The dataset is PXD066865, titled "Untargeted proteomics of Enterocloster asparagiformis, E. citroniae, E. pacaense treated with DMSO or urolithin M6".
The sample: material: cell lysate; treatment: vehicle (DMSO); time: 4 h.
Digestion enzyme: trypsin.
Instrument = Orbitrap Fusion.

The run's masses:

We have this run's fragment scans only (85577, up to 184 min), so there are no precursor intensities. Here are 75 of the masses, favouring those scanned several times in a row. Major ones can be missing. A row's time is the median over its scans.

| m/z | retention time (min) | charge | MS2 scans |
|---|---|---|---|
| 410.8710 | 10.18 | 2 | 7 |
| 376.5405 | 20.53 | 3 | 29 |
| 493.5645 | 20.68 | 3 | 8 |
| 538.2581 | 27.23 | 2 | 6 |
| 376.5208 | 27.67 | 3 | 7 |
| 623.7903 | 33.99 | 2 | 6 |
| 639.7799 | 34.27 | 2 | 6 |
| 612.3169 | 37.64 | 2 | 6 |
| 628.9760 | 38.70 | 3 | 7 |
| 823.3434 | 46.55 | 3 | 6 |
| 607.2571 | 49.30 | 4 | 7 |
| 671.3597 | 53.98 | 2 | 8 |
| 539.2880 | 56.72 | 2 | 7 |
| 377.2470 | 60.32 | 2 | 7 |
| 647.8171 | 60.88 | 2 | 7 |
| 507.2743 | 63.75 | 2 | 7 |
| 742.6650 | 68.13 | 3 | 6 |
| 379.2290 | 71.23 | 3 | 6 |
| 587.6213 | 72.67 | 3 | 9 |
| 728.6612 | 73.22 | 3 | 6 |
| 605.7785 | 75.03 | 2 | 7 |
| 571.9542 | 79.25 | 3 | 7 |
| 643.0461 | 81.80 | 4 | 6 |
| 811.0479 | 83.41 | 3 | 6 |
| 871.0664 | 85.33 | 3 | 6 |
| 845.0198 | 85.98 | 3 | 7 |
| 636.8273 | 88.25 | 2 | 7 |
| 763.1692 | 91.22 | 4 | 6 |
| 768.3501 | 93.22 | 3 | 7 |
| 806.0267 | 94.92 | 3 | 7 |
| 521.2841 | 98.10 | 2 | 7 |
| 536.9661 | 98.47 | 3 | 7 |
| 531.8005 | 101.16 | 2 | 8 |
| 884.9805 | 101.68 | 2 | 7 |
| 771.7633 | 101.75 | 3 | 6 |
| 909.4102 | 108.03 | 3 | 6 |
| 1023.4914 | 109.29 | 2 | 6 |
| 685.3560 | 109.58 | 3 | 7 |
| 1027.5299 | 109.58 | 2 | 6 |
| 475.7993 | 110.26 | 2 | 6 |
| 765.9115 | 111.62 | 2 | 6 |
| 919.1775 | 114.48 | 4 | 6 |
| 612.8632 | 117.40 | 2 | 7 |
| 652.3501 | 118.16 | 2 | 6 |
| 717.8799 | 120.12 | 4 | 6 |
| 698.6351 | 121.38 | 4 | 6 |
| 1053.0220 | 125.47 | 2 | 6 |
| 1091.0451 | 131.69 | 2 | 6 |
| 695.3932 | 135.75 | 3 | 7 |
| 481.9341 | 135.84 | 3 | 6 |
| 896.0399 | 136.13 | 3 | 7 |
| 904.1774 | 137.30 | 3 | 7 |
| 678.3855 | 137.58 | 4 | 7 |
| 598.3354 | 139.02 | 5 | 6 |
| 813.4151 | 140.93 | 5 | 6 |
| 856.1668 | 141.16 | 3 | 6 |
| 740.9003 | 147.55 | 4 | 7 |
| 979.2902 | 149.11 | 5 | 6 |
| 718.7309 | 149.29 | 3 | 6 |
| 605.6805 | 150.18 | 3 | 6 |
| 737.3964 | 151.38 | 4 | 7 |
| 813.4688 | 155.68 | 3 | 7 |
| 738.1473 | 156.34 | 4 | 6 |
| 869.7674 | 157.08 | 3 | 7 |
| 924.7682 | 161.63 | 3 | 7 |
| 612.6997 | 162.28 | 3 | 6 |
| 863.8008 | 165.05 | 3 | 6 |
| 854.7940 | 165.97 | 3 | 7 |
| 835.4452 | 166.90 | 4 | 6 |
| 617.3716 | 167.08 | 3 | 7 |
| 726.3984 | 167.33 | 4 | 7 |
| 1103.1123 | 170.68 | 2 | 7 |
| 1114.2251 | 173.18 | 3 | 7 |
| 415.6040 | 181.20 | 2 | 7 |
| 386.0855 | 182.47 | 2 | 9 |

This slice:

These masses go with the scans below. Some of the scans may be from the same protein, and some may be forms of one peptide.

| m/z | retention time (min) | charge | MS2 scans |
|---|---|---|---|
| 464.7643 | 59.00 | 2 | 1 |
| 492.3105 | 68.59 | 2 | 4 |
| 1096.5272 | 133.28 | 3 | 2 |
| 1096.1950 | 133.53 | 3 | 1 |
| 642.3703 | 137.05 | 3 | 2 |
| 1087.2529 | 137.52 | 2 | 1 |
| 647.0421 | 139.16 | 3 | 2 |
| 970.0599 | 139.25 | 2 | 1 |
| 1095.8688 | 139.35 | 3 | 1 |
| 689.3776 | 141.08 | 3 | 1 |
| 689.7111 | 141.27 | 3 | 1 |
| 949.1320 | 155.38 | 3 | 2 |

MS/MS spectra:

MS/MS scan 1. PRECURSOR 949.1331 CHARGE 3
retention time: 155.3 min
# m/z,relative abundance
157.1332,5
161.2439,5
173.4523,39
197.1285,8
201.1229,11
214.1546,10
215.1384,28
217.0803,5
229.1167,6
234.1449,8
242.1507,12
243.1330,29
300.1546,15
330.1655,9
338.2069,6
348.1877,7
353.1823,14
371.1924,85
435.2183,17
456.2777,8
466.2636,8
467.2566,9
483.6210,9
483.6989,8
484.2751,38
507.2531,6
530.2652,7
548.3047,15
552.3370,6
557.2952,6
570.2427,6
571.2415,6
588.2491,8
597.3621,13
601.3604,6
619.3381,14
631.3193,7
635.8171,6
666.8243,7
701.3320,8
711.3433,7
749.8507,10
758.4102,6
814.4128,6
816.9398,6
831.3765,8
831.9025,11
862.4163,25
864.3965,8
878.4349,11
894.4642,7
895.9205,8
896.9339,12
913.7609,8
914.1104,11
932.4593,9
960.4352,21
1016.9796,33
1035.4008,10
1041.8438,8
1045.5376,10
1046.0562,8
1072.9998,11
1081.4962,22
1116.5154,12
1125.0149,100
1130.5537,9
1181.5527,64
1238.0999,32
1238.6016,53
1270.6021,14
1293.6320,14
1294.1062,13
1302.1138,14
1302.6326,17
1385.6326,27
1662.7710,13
Proposed sequence: IEQLISEIEEYIDSC[+58.0055]KFQALSNSK
Confidence: good
Protein: Cell division septum initiation protein DivIVA (ABID13_001497, A0A3E2VJ22, Enterocloster citroniae)
What each peak is: 234.14 (y_2+ +SK), 348.19 (y_3+ +N), 435.22 (y_4+ +S), 548.30 (y_5+ +L), 619.34 (y_6+ +A), 894.46 (y_8+ +FQ), 1270.60 (y_11+ +SC[+58.0055]K), 635.82 (y_11++), 1385.63 (y_12+ +D), 749.85 (y_13++ +I), 895.92 (y_15++ +EY), 960.44 (y_16++ +E), 1016.98 (y_17++ +I), 1081.50 (y_18++ +E), 1125.01 (y_19++ +S), 1181.55 (y_20++ +I), 1238.10 (y_21++ +L), 1302.11 (y_22++ +Q), 243.13 (b_2+ +IE), 371.19 (b_3+ +Q), 484.28 (b_4+ +L), 597.36 (b_5+ +I), 1073.00 (y_18-NH3++), 1116.52 (y_19-NH3++), 1293.63 (y_22-NH3++), 353.18 (b_3-H2O+), 466.26 (b_4-H2O+), 467.26 (b_4-NH3+), 215.14 (a_2+), 456.28 (a_4+), 201.12 (internal-IS), 214.15 (internal-QL-CO), 217.08 (internal-SE), 229.12 (internal-ID), 242.15 (internal-QL), 330.17 (internal-ISE), 1238.60 (y_21++ isotope)

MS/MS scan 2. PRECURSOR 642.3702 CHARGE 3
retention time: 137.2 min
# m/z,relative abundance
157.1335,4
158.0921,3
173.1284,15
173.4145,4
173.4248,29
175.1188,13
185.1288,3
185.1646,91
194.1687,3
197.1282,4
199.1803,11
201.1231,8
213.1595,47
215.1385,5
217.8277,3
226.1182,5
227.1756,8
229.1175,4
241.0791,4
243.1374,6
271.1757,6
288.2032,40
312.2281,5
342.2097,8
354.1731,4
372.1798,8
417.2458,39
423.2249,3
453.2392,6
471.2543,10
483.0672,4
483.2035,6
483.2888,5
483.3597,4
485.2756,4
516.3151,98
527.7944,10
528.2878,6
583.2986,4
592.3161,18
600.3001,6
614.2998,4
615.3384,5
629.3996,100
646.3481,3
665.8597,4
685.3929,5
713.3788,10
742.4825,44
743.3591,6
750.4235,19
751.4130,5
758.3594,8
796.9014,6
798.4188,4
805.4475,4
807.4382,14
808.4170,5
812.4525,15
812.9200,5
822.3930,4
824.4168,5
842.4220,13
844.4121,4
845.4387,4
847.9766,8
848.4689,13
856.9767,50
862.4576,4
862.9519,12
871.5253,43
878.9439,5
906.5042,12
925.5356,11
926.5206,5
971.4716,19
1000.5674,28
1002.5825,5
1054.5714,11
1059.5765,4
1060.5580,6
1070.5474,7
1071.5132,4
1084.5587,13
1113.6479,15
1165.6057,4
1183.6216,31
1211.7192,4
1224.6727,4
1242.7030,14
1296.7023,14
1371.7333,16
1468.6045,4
Proposed sequence: IVVNKEELEELLVELR
Confidence: firm
Protein: a variant or close relative of Cell division septum initiation protein DivIVA (ABID13_001497, A0A3E2VJ22, Enterocloster citroniae)
What each peak is: 175.12 (y_1+ +R), 288.20 (y_2+ +L), 417.25 (y_3+ +E), 516.32 (y_4+ +V), 629.40 (y_5+ +L), 742.48 (y_6+ +L), 871.53 (y_7+ +E), 1000.57 (y_8+ +E), 1113.65 (y_9+ +L), 1242.70 (y_10+ +E), 1371.73 (y_11+ +E), 750.42 (y_12++ +K), 807.44 (y_13++ +N), 856.98 (y_14++ +V), 906.50 (y_15++ +V), 213.16 (b_2+ +IV), 312.23 (b_3+ +V), 342.21 (b_6++ +NKE), 812.45 (b_7+ +E), 925.54 (b_8+ +L), 1054.57 (b_9+ +E), 527.79 (b_9++), 1183.62 (b_10+ +E), 592.32 (b_10++), 1296.70 (b_11+ +L), 158.09 (y_1-NH3+), 271.18 (y_2-NH3+), 1224.67 (y_10-H2O+), 847.98 (y_14-H2O++), 848.47 (y_14-NH3++), 1165.61 (b_10-H2O+), 185.16 (a_2+), 199.18 (internal-LL-CO), 201.12 (internal-VE-CO), 227.18 (internal-LL), 229.12 (internal-VE), 372.18 (internal-EEL), 471.25 (internal-VNKE)

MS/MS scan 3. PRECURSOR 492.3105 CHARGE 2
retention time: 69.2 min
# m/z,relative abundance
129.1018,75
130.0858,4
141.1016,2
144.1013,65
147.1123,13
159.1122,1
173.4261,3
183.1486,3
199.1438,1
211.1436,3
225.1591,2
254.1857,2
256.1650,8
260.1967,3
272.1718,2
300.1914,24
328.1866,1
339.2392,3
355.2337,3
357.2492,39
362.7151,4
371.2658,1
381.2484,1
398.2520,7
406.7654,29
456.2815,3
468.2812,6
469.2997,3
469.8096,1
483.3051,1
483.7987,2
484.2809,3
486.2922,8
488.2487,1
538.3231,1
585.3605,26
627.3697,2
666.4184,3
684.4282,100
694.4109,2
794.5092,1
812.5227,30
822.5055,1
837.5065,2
Proposed sequence: TVVLVDPIK
Confidence: speculative
Not ruled out: TVVLVDIPK [speculative]; TVVVLDIPK [speculative]
What each peak is, assuming the first: 147.11 (y_1+ +K), 260.20 (y_2+ +I), 357.25 (y_3+ +P), 684.43 (y_6+ +LVD), 300.19 (b_3+ +TVV), 627.37 (b_6+ +LVD), 837.51 (b_8+ +PI), 129.10 (y_1-H2O+), 130.09 (y_1-NH3+), 339.24 (y_3-H2O+), 666.42 (y_6-H2O+), 483.31 (parent-H2O++), 483.80 (parent-NH3++), 328.19 (internal-LVD)

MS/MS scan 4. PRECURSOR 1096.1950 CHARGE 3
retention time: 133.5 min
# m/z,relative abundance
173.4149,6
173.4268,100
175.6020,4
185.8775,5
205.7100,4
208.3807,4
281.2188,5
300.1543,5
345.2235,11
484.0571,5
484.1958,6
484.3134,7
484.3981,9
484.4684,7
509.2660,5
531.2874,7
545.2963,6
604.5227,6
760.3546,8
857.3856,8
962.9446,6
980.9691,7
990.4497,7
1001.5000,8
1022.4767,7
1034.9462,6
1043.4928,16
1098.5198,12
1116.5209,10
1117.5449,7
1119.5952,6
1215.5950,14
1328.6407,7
Proposed sequence: AYAHADEVVQQANYQAQAIVDAAVNDAN[+0.9840]GIR
Confidence: tentative
Protein: Cell division septum initiation protein DivIVA (ABID13_001497, A0A3E2VJ22, Enterocloster citroniae), if the peptide is right
What each peak is: 345.22 (y_3+ +GIR), 531.29 (y_5+ +AN[+0.9840]), 760.35 (y_7+ +ND), 1001.50 (y_10+ +AAV), 1116.52 (y_11+ +D), 1215.60 (y_12+ +V), 1098.52 (y_11-H2O+)

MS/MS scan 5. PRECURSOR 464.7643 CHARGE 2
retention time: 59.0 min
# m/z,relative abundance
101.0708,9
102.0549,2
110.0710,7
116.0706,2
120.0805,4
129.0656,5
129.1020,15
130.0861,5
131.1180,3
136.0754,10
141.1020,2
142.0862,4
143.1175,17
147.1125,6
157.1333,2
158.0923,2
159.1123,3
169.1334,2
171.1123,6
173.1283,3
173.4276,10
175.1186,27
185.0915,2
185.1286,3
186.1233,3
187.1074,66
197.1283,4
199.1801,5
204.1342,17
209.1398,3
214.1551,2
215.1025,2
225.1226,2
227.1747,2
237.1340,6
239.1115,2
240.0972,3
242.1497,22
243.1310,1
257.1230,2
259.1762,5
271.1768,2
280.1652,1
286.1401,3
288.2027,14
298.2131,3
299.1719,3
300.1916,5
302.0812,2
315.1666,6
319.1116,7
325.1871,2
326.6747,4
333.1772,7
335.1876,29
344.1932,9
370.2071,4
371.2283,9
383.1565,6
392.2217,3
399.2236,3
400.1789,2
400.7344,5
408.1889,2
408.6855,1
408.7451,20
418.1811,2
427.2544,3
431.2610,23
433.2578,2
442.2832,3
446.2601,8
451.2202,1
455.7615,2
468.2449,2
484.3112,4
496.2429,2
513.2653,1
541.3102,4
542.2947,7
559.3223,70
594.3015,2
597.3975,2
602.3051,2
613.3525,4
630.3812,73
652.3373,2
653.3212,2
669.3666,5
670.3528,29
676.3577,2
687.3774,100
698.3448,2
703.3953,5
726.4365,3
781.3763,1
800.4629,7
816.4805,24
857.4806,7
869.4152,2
Proposed sequence: unidentified

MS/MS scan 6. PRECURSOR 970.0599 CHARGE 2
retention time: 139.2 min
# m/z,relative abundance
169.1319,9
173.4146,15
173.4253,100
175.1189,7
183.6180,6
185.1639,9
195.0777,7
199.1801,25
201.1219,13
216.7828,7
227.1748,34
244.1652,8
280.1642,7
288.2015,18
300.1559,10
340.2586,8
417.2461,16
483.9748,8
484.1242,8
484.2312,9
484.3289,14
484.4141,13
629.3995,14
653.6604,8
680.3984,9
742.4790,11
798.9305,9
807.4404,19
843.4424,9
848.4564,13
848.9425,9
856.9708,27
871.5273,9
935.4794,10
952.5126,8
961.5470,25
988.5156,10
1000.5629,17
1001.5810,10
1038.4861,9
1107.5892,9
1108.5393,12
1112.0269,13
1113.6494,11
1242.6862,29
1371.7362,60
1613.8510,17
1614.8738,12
Proposed sequence: IIVNKEELEELLVELR
Confidence: firm
Protein: Cell division septum initiation protein DivIVA (ABID13_001497, A0A3E2VJ22, Enterocloster citroniae)
What each peak is: 175.12 (y_1+ +R), 288.20 (y_2+ +L), 417.25 (y_3+ +E), 629.40 (y_5+ +LV), 742.48 (y_6+ +L), 871.53 (y_7+ +E), 1000.56 (y_8+ +E), 1113.65 (y_9+ +L), 1242.69 (y_10+ +E), 1371.74 (y_11+ +E), 1613.85 (y_13+ +NK), 807.44 (y_13++), 856.97 (y_14++ +V), 227.17 (b_2+ +II), 798.93 (y_13-NH3++), 848.46 (y_14-NH3++), 680.40 (b_6-NH3+), 199.18 (a_2+), 961.55 (parent-NH3++)

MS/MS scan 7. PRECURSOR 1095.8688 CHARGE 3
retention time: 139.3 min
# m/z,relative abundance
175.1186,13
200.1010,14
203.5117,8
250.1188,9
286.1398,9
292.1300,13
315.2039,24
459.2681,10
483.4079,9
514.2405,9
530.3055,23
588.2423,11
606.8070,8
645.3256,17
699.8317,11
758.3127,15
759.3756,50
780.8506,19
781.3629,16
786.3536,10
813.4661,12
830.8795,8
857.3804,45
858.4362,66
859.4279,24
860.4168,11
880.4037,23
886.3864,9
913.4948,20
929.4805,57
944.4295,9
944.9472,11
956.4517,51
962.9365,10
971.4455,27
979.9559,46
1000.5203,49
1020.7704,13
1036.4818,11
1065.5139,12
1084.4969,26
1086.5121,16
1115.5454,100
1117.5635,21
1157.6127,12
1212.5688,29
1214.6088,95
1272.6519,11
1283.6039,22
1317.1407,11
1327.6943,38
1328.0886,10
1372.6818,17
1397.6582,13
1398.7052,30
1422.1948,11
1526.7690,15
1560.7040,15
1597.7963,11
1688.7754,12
Proposed sequence: AYAHADEVVQQANYQAQAIVDAAVNDANGIR
Confidence: firm
Protein: Cell division septum initiation protein DivIVA (ABID13_001497, A0A3E2VJ22, Enterocloster citroniae)
What each peak is: 175.12 (y_1+ +R), 459.27 (y_4+ +NGI), 530.31 (y_5+ +A), 645.33 (y_6+ +D), 759.38 (y_7+ +N), 858.44 (y_8+ +V), 929.48 (y_9+ +A), 1000.52 (y_10+ +A), 1115.55 (y_11+ +D), 1214.61 (y_12+ +V), 1327.69 (y_13+ +I), 1526.77 (y_15+ +QA), 1422.19 (y_27++), 514.24 (b_5+), 758.31 (b_7+ +DE), 857.38 (b_8+ +V), 956.45 (b_9+ +V), 1084.50 (b_10+ +Q), 1212.57 (b_11+ +Q), 1283.60 (b_12+ +A), 1397.66 (b_13+ +N), 1560.70 (b_14+ +Y), 780.85 (b_14++), 1688.78 (b_15+ +Q), 880.40 (b_16++ +A), 944.43 (b_17++ +Q), 979.96 (b_18++ +A), 1036.48 (b_19++ +I), 971.45 (b_18-NH3++), 200.10 (internal-QA), 286.14 (internal-VDA), 292.13 (internal-YQ)

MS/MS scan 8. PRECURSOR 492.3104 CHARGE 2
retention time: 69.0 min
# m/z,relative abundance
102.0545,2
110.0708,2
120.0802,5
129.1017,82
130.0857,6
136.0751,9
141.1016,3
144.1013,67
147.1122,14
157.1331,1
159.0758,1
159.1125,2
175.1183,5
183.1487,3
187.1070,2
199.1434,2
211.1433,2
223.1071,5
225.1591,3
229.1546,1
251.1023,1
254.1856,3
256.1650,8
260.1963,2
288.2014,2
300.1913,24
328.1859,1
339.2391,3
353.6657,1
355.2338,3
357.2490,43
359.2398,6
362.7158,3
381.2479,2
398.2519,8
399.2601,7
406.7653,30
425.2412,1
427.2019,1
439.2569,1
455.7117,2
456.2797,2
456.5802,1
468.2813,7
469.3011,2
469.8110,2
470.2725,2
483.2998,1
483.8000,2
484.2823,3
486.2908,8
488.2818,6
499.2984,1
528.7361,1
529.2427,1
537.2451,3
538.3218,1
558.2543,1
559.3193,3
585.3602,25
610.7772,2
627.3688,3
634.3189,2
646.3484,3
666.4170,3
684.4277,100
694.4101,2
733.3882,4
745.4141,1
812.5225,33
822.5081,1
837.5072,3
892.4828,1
Proposed sequence: TVVVLDIPK
Confidence: tentative
Not ruled out: TVVLVDPIK [speculative]; TVVLVDIPK [speculative]
What each peak is, assuming the first: 147.11 (y_1+ +K), 357.25 (y_3+ +IP), 585.36 (y_5+ +LD), 684.43 (y_6+ +V), 300.19 (b_3+ +TVV), 399.26 (b_4+ +V), 627.37 (b_6+ +LD), 837.51 (b_8+ +IP), 129.10 (y_1-H2O+), 130.09 (y_1-NH3+), 339.24 (y_3-H2O+), 666.42 (y_6-H2O+), 381.25 (b_4-H2O+), 483.30 (parent-H2O++), 483.80 (parent-NH3++), 328.19 (internal-VLD), 439.26 (internal-LDIP)

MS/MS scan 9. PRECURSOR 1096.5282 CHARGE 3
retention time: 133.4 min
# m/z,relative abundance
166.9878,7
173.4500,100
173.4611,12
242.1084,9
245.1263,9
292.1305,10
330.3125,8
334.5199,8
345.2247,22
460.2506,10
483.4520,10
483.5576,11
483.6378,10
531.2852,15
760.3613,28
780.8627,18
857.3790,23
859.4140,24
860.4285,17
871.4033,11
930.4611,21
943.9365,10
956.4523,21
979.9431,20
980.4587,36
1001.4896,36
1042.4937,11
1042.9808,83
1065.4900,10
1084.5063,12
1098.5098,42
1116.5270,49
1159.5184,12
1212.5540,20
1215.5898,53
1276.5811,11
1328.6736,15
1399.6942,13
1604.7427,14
Proposed sequence: AYAHADEVVQQANYQAQAIVDAAVNDAN[+0.9840]GIR selected as M+1
Confidence: fair
Protein: Cell division septum initiation protein DivIVA (ABID13_001497, A0A3E2VJ22, Enterocloster citroniae), if the peptide is right
What each peak is: 345.22 (y_3+ +GIR), 460.25 (y_4+ +N[+0.9840]), 531.29 (y_5+ +A), 760.36 (y_7+ +ND), 859.41 (y_8+ +V), 930.46 (y_9+ +A), 1001.49 (y_10+ +A), 1116.53 (y_11+ +D), 1215.59 (y_12+ +V), 1328.67 (y_13+ +I), 1399.69 (y_14+ +A), 857.38 (b_8+), 956.45 (b_9+ +V), 1084.51 (b_10+ +Q), 1212.55 (b_11+ +Q), 780.86 (b_14++ +ANY), 979.94 (b_18++), 1098.51 (y_11-H2O+), 871.40 (b_16-H2O++), 292.13 (internal-YQ)

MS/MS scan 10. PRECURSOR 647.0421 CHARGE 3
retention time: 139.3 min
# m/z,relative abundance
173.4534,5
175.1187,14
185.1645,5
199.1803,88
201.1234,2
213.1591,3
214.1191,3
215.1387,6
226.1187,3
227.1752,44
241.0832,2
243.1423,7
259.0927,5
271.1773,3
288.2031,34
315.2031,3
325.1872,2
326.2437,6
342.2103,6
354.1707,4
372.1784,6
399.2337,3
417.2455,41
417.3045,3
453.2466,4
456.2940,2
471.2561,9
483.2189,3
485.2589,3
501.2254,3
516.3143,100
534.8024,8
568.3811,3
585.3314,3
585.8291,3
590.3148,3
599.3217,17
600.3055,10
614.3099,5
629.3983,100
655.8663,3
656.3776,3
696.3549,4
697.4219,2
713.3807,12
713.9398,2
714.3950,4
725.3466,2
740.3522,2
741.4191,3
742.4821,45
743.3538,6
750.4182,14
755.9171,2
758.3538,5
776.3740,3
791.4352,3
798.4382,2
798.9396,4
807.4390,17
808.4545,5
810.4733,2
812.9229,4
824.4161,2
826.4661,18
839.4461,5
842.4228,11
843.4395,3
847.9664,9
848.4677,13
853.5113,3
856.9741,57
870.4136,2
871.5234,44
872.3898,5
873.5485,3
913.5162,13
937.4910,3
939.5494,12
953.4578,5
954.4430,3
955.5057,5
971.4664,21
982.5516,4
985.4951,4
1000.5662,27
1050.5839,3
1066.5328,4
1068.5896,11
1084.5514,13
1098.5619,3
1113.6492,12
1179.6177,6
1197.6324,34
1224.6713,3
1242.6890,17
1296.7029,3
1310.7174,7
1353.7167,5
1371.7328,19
Same neutral mass as scan 6, in a different charge state and at about the same time. The peaks in common include that scan's y_6+, y_7+, y_8+, y_9+, y_10+, y_11+, y_13++ and y_14++.
Proposed sequence: IIVNKEELEELLVELR
Confidence: firm
Protein: Cell division septum initiation protein DivIVA (ABID13_001497, A0A3E2VJ22, Enterocloster citroniae)
What each peak is: 175.12 (y_1+ +R), 288.20 (y_2+ +L), 417.25 (y_3+ +E), 516.31 (y_4+ +V), 629.40 (y_5+ +L), 315.20 (y_5++), 742.48 (y_6+ +L), 871.52 (y_7+ +E), 1000.57 (y_8+ +E), 1113.65 (y_9+ +L), 1242.69 (y_10+ +E), 1371.73 (y_11+ +E), 750.42 (y_12++ +K), 807.44 (y_13++ +N), 856.97 (y_14++ +V), 913.52 (y_15++ +I), 227.18 (b_2+ +II), 326.24 (b_3+ +V), 568.38 (b_5+ +NK), 697.42 (b_6+ +E), 826.47 (b_7+ +E), 939.55 (b_8+ +L), 1068.59 (b_9+ +E), 534.80 (b_9++), 1197.63 (b_10+ +E), 599.32 (b_10++), 1310.72 (b_11+ +L), 655.87 (b_11++), 271.18 (y_2-NH3+), 399.23 (y_3-H2O+), 853.51 (y_7-H2O+), 982.55 (y_8-H2O+), 1224.67 (y_10-H2O+), 1353.72 (y_11-H2O+), 741.42 (y_12-H2O++), 798.44 (y_13-H2O++), 847.97 (y_14-H2O++), 848.47 (y_14-NH3++), 808.45 (b_7-H2O+), 1050.58 (b_9-H2O+), 1179.62 (b_10-H2O+), 590.31 (b_10-H2O++), 199.18 (a_2+), 185.16 (internal-IV-CO), 213.16 (internal-IV), 214.12 (internal-VN), 241.08 (internal-EE-H2O), 259.09 (internal-EE), 342.21 (internal-VNK), 372.18 (internal-EEL), 471.26 (internal-VNKE), 485.26 (internal-LEEL), 798.94 (y_13-H2O++ isotope)

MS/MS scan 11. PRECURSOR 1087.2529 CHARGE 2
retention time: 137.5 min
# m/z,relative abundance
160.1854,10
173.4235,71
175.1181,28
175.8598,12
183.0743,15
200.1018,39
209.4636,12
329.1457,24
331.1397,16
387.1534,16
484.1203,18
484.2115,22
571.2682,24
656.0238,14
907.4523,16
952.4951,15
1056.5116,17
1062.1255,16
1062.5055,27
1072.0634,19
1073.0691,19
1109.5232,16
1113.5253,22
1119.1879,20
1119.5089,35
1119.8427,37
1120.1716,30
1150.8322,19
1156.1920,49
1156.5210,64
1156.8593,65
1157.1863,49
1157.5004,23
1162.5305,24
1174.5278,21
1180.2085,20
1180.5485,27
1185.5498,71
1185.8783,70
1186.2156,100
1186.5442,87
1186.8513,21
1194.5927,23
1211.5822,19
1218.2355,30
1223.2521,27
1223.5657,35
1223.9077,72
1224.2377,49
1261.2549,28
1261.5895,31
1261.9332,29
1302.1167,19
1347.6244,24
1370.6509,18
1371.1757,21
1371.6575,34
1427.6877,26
Proposed sequence: no confident match

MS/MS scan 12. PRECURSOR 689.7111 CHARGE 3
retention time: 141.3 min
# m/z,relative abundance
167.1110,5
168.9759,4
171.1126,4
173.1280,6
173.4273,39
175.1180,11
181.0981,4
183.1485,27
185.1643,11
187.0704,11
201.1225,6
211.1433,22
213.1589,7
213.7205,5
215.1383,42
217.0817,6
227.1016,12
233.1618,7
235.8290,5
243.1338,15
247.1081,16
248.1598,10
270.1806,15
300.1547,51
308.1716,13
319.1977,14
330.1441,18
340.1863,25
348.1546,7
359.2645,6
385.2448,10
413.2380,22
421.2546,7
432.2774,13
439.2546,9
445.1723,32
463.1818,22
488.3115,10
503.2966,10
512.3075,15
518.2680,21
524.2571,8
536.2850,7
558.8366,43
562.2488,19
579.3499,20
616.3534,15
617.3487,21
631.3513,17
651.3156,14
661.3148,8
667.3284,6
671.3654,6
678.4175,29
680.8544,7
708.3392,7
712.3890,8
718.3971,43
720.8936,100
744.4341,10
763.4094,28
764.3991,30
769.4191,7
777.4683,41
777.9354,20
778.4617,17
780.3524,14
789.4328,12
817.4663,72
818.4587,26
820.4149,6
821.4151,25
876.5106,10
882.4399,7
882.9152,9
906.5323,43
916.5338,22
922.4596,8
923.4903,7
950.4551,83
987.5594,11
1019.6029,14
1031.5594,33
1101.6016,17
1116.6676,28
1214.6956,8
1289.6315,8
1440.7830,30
Proposed sequence: AVHIDDLGEPLEVVFLATK selected as M+1
Confidence: firm
Protein: 2-dehydropantoate 2-reductase (ABID13_002842, A0A3E2VSZ0, Enterocloster citroniae)
What each peak is: 248.16 (y_2+ +TK), 319.20 (y_3+ +A), 432.28 (y_4+ +L), 579.35 (y_5+ +F), 678.42 (y_6+ +V), 906.53 (y_8+ +EV), 1019.60 (y_9+ +L), 1116.67 (y_10+ +P), 558.84 (y_10++), 171.11 (b_2+ +AV), 308.17 (b_3+ +H), 421.25 (b_4+ +I), 536.29 (b_5+ +D), 651.32 (b_6+ +D), 764.40 (b_7+ +L), 821.42 (b_8+ +G), 950.46 (b_9+ +E), 524.26 (b_10++ +P), 1289.63 (b_12+ +LE), 518.27 (b_5-H2O+), 922.46 (a_9+), 300.15 (internal-LGE), 340.19 (internal-EPL), 439.25 (internal-PLEV)

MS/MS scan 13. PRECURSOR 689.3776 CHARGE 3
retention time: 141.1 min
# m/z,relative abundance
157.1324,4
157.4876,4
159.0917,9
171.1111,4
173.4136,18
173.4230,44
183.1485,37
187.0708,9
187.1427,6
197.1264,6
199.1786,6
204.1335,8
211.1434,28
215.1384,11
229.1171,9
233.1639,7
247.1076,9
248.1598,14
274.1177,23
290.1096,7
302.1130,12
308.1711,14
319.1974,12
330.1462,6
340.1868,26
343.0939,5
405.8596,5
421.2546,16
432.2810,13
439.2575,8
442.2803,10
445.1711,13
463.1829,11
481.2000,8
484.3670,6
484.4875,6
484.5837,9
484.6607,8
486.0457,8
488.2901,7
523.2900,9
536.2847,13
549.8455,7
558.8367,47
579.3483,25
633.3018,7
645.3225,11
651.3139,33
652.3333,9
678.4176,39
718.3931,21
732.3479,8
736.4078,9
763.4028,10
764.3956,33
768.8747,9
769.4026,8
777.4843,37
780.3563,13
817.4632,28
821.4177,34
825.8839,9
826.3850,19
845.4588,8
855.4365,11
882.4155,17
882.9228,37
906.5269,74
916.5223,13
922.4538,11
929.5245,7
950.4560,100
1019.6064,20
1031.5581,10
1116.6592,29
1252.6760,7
Proposed sequence: AVHIDDLGEPLEVVFLATK
Confidence: firm
Protein: 2-dehydropantoate 2-reductase (ABID13_002842, A0A3E2VSZ0, Enterocloster citroniae)
What each peak is: 248.16 (y_2+ +TK), 319.20 (y_3+ +A), 432.28 (y_4+ +L), 579.35 (y_5+ +F), 678.42 (y_6+ +V), 777.48 (y_7+ +V), 906.53 (y_8+ +E), 1019.61 (y_9+ +L), 1116.66 (y_10+ +P), 558.84 (y_10++), 171.11 (b_2+ +AV), 308.17 (b_3+ +H), 421.25 (b_4+ +I), 536.28 (b_5+ +D), 651.31 (b_6+ +D), 764.40 (b_7+ +L), 821.42 (b_8+ +G), 950.46 (b_9+ +E), 645.32 (b_12++ +PLE), 633.30 (b_6-H2O+), 183.15 (internal-PL-CO), 187.07 (internal-GE), 211.14 (internal-PL), 229.12 (internal-ID), 340.19 (internal-EPL), 439.26 (internal-PLEV), 481.20 (internal-HIDD)

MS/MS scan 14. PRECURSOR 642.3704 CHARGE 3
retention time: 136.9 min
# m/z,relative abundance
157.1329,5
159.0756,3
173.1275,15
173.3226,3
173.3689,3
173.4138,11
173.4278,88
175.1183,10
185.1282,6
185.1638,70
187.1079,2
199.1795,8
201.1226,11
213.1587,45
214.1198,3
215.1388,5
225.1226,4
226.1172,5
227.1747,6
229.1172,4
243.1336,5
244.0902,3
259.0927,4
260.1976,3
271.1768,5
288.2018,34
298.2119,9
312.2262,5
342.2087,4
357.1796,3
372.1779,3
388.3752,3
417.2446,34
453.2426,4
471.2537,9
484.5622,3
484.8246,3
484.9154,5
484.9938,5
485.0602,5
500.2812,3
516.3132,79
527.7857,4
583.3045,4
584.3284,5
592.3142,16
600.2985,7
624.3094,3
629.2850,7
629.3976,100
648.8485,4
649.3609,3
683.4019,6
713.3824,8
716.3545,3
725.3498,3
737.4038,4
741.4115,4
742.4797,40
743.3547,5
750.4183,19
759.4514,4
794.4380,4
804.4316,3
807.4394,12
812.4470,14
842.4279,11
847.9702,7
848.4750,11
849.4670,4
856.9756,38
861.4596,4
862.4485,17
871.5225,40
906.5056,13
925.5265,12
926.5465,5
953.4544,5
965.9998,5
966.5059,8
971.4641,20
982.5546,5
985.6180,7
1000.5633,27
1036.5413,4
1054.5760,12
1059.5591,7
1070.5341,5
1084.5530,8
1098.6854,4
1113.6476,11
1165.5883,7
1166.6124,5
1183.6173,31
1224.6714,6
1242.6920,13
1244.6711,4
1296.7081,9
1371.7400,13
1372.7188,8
The same precursor as scan 2 and at about the same time. The peaks in common include that scan's y_8+, y_9+, y_10+, y_11+, y_12++, y_13++, y_14++ and y_15++.
Proposed sequence: IVVNKEELEELLVELR
Confidence: firm
Protein: a variant or close relative of Cell division septum initiation protein DivIVA (ABID13_001497, A0A3E2VJ22, Enterocloster citroniae)
What each peak is: 175.12 (y_1+ +R), 288.20 (y_2+ +L), 417.24 (y_3+ +E), 516.31 (y_4+ +V), 629.40 (y_5+ +L), 742.48 (y_6+ +L), 871.52 (y_7+ +E), 1000.56 (y_8+ +E), 1113.65 (y_9+ +L), 1242.69 (y_10+ +E), 1371.74 (y_11+ +E), 750.42 (y_12++ +K), 807.44 (y_13++ +N), 856.98 (y_14++ +V), 906.51 (y_15++ +V), 213.16 (b_2+ +IV), 312.23 (b_3+ +V), 683.40 (b_6+ +NKE), 342.21 (b_6++), 812.45 (b_7+ +E), 925.53 (b_8+ +L), 1054.58 (b_9+ +E), 527.79 (b_9++), 1183.62 (b_10+ +E), 592.31 (b_10++), 1296.71 (b_11+ +L), 648.85 (b_11++), 271.18 (y_2-NH3+), 982.55 (y_8-H2O+), 1224.67 (y_10-H2O+), 741.41 (y_12-H2O++), 847.97 (y_14-H2O++), 794.44 (b_7-H2O+), 583.30 (b_10-H2O++), 185.16 (a_2+), 199.18 (internal-LL-CO), 201.12 (internal-VE-CO), 214.12 (internal-VN), 215.14 (internal-EL-CO), 225.12 (internal-EL-H2O), 227.17 (internal-LL), 229.12 (internal-VE), 243.13 (internal-EL), 259.09 (internal-EE), 372.18 (internal-EEL), 471.25 (internal-VNKE), 848.48 (y_14-H2O++ isotope)

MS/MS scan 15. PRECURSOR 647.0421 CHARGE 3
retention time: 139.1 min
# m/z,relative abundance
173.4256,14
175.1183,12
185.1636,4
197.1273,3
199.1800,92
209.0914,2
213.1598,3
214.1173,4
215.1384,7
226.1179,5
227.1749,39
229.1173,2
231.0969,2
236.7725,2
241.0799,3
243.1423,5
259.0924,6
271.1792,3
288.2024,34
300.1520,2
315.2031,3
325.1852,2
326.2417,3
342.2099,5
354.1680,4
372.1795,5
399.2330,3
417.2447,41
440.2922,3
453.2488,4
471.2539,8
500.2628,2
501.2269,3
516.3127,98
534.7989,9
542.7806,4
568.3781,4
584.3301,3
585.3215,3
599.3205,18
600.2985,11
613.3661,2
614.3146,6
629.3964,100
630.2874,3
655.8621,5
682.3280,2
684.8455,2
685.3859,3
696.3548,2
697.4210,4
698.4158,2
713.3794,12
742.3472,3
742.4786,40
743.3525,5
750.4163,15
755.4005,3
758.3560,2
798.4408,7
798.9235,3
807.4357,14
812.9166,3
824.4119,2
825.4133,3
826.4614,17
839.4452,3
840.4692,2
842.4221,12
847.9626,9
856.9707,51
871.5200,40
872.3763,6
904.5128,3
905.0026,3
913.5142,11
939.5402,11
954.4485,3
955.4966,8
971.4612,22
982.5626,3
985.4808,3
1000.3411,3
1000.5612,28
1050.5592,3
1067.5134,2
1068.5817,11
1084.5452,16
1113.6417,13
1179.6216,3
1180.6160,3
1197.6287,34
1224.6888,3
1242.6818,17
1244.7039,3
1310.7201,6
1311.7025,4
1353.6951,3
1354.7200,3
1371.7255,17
Same precursor as scan 10 and at about the same time. Shared peaks include scan 10's y_8+, y_9+, y_10+, y_11+, y_12++, y_13++, y_14++ and y_15++.
Proposed sequence: IIVNKEELEELLVELR
Confidence: firm
Protein: Cell division septum initiation protein DivIVA (ABID13_001497, A0A3E2VJ22, Enterocloster citroniae)
What each peak is: 175.12 (y_1+ +R), 288.20 (y_2+ +L), 417.24 (y_3+ +E), 516.31 (y_4+ +V), 629.40 (y_5+ +L), 315.20 (y_5++), 742.48 (y_6+ +L), 871.52 (y_7+ +E), 1000.56 (y_8+ +E), 1113.64 (y_9+ +L), 1242.68 (y_10+ +E), 1371.73 (y_11+ +E), 750.42 (y_12++ +K), 807.44 (y_13++ +N), 856.97 (y_14++ +V), 913.51 (y_15++ +I), 227.17 (b_2+ +II), 326.24 (b_3+ +V), 568.38 (b_5+ +NK), 697.42 (b_6+ +E), 826.46 (b_7+ +E), 939.54 (b_8+ +L), 1068.58 (b_9+ +E), 534.80 (b_9++), 1197.63 (b_10+ +E), 599.32 (b_10++), 1310.72 (b_11+ +L), 655.86 (b_11++), 271.18 (y_2-NH3+), 399.23 (y_3-H2O+), 982.56 (y_8-H2O+), 1224.69 (y_10-H2O+), 1354.72 (y_11-NH3+), 798.44 (y_13-H2O++), 798.92 (y_13-NH3++), 847.96 (y_14-H2O++), 904.51 (y_15-H2O++), 905.00 (y_15-NH3++), 1179.62 (b_10-H2O+), 1180.62 (b_10-NH3+), 199.18 (a_2+), 185.16 (internal-IV-CO), 213.16 (internal-IV), 214.12 (internal-VN), 229.12 (internal-VE), 231.10 (internal-EE-CO), 241.08 (internal-EE-H2O), 243.14 (internal-NK), 259.09 (internal-EE), 342.21 (internal-VNK), 471.25 (internal-VNKE), 501.23 (internal-NKEE)

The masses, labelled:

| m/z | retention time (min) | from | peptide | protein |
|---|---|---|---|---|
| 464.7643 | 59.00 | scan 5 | not assigned | - |
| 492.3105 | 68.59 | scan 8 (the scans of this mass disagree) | TVVVLDIPK (only a guess) | - |
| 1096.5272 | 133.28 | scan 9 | AYAHADEVVQQANYQAQAIVDAAVNDAN[+0.9840]GIR selected as M+1 (uncertain) | Cell division septum initiation protein DivIVA (A0A3E2VJ22), if the peptide is right |
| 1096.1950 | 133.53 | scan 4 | AYAHADEVVQQANYQAQAIVDAAVNDAN[+0.9840]GIR (uncertain) | Cell division septum initiation protein DivIVA (A0A3E2VJ22), if the peptide is right |
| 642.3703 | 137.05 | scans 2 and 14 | IVVNKEELEELLVELR | a variant or close relative of Cell division septum initiation protein DivIVA (A0A3E2VJ22) |
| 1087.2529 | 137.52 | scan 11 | not assigned | - |
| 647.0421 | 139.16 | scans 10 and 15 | IIVNKEELEELLVELR | Cell division septum initiation protein DivIVA (A0A3E2VJ22) |
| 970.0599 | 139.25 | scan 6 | IIVNKEELEELLVELR | Cell division septum initiation protein DivIVA (A0A3E2VJ22) |
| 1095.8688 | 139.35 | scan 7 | AYAHADEVVQQANYQAQAIVDAAVNDANGIR | Cell division septum initiation protein DivIVA (A0A3E2VJ22) |
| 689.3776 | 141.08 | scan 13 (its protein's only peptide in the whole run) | AVHIDDLGEPLEVVFLATK | 2-dehydropantoate 2-reductase (A0A3E2VSZ0) (rests on one peptide) |
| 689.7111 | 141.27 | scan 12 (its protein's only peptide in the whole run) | AVHIDDLGEPLEVVFLATK selected as M+1 | 2-dehydropantoate 2-reductase (A0A3E2VSZ0) (rests on one peptide) |
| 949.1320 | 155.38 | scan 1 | IEQLISEIEEYIDSC[+58.0055]KFQALSNSK | Cell division septum initiation protein DivIVA (A0A3E2VJ22) |

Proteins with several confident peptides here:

- Scans 1, 2, 6, 7, 10, 14 and 15: 4 peptides of Cell division septum initiation protein DivIVA (ABID13_001497, A0A3E2VJ22, Enterocloster citroniae) or of its close relatives. Scans 4 and 9 may belong here too.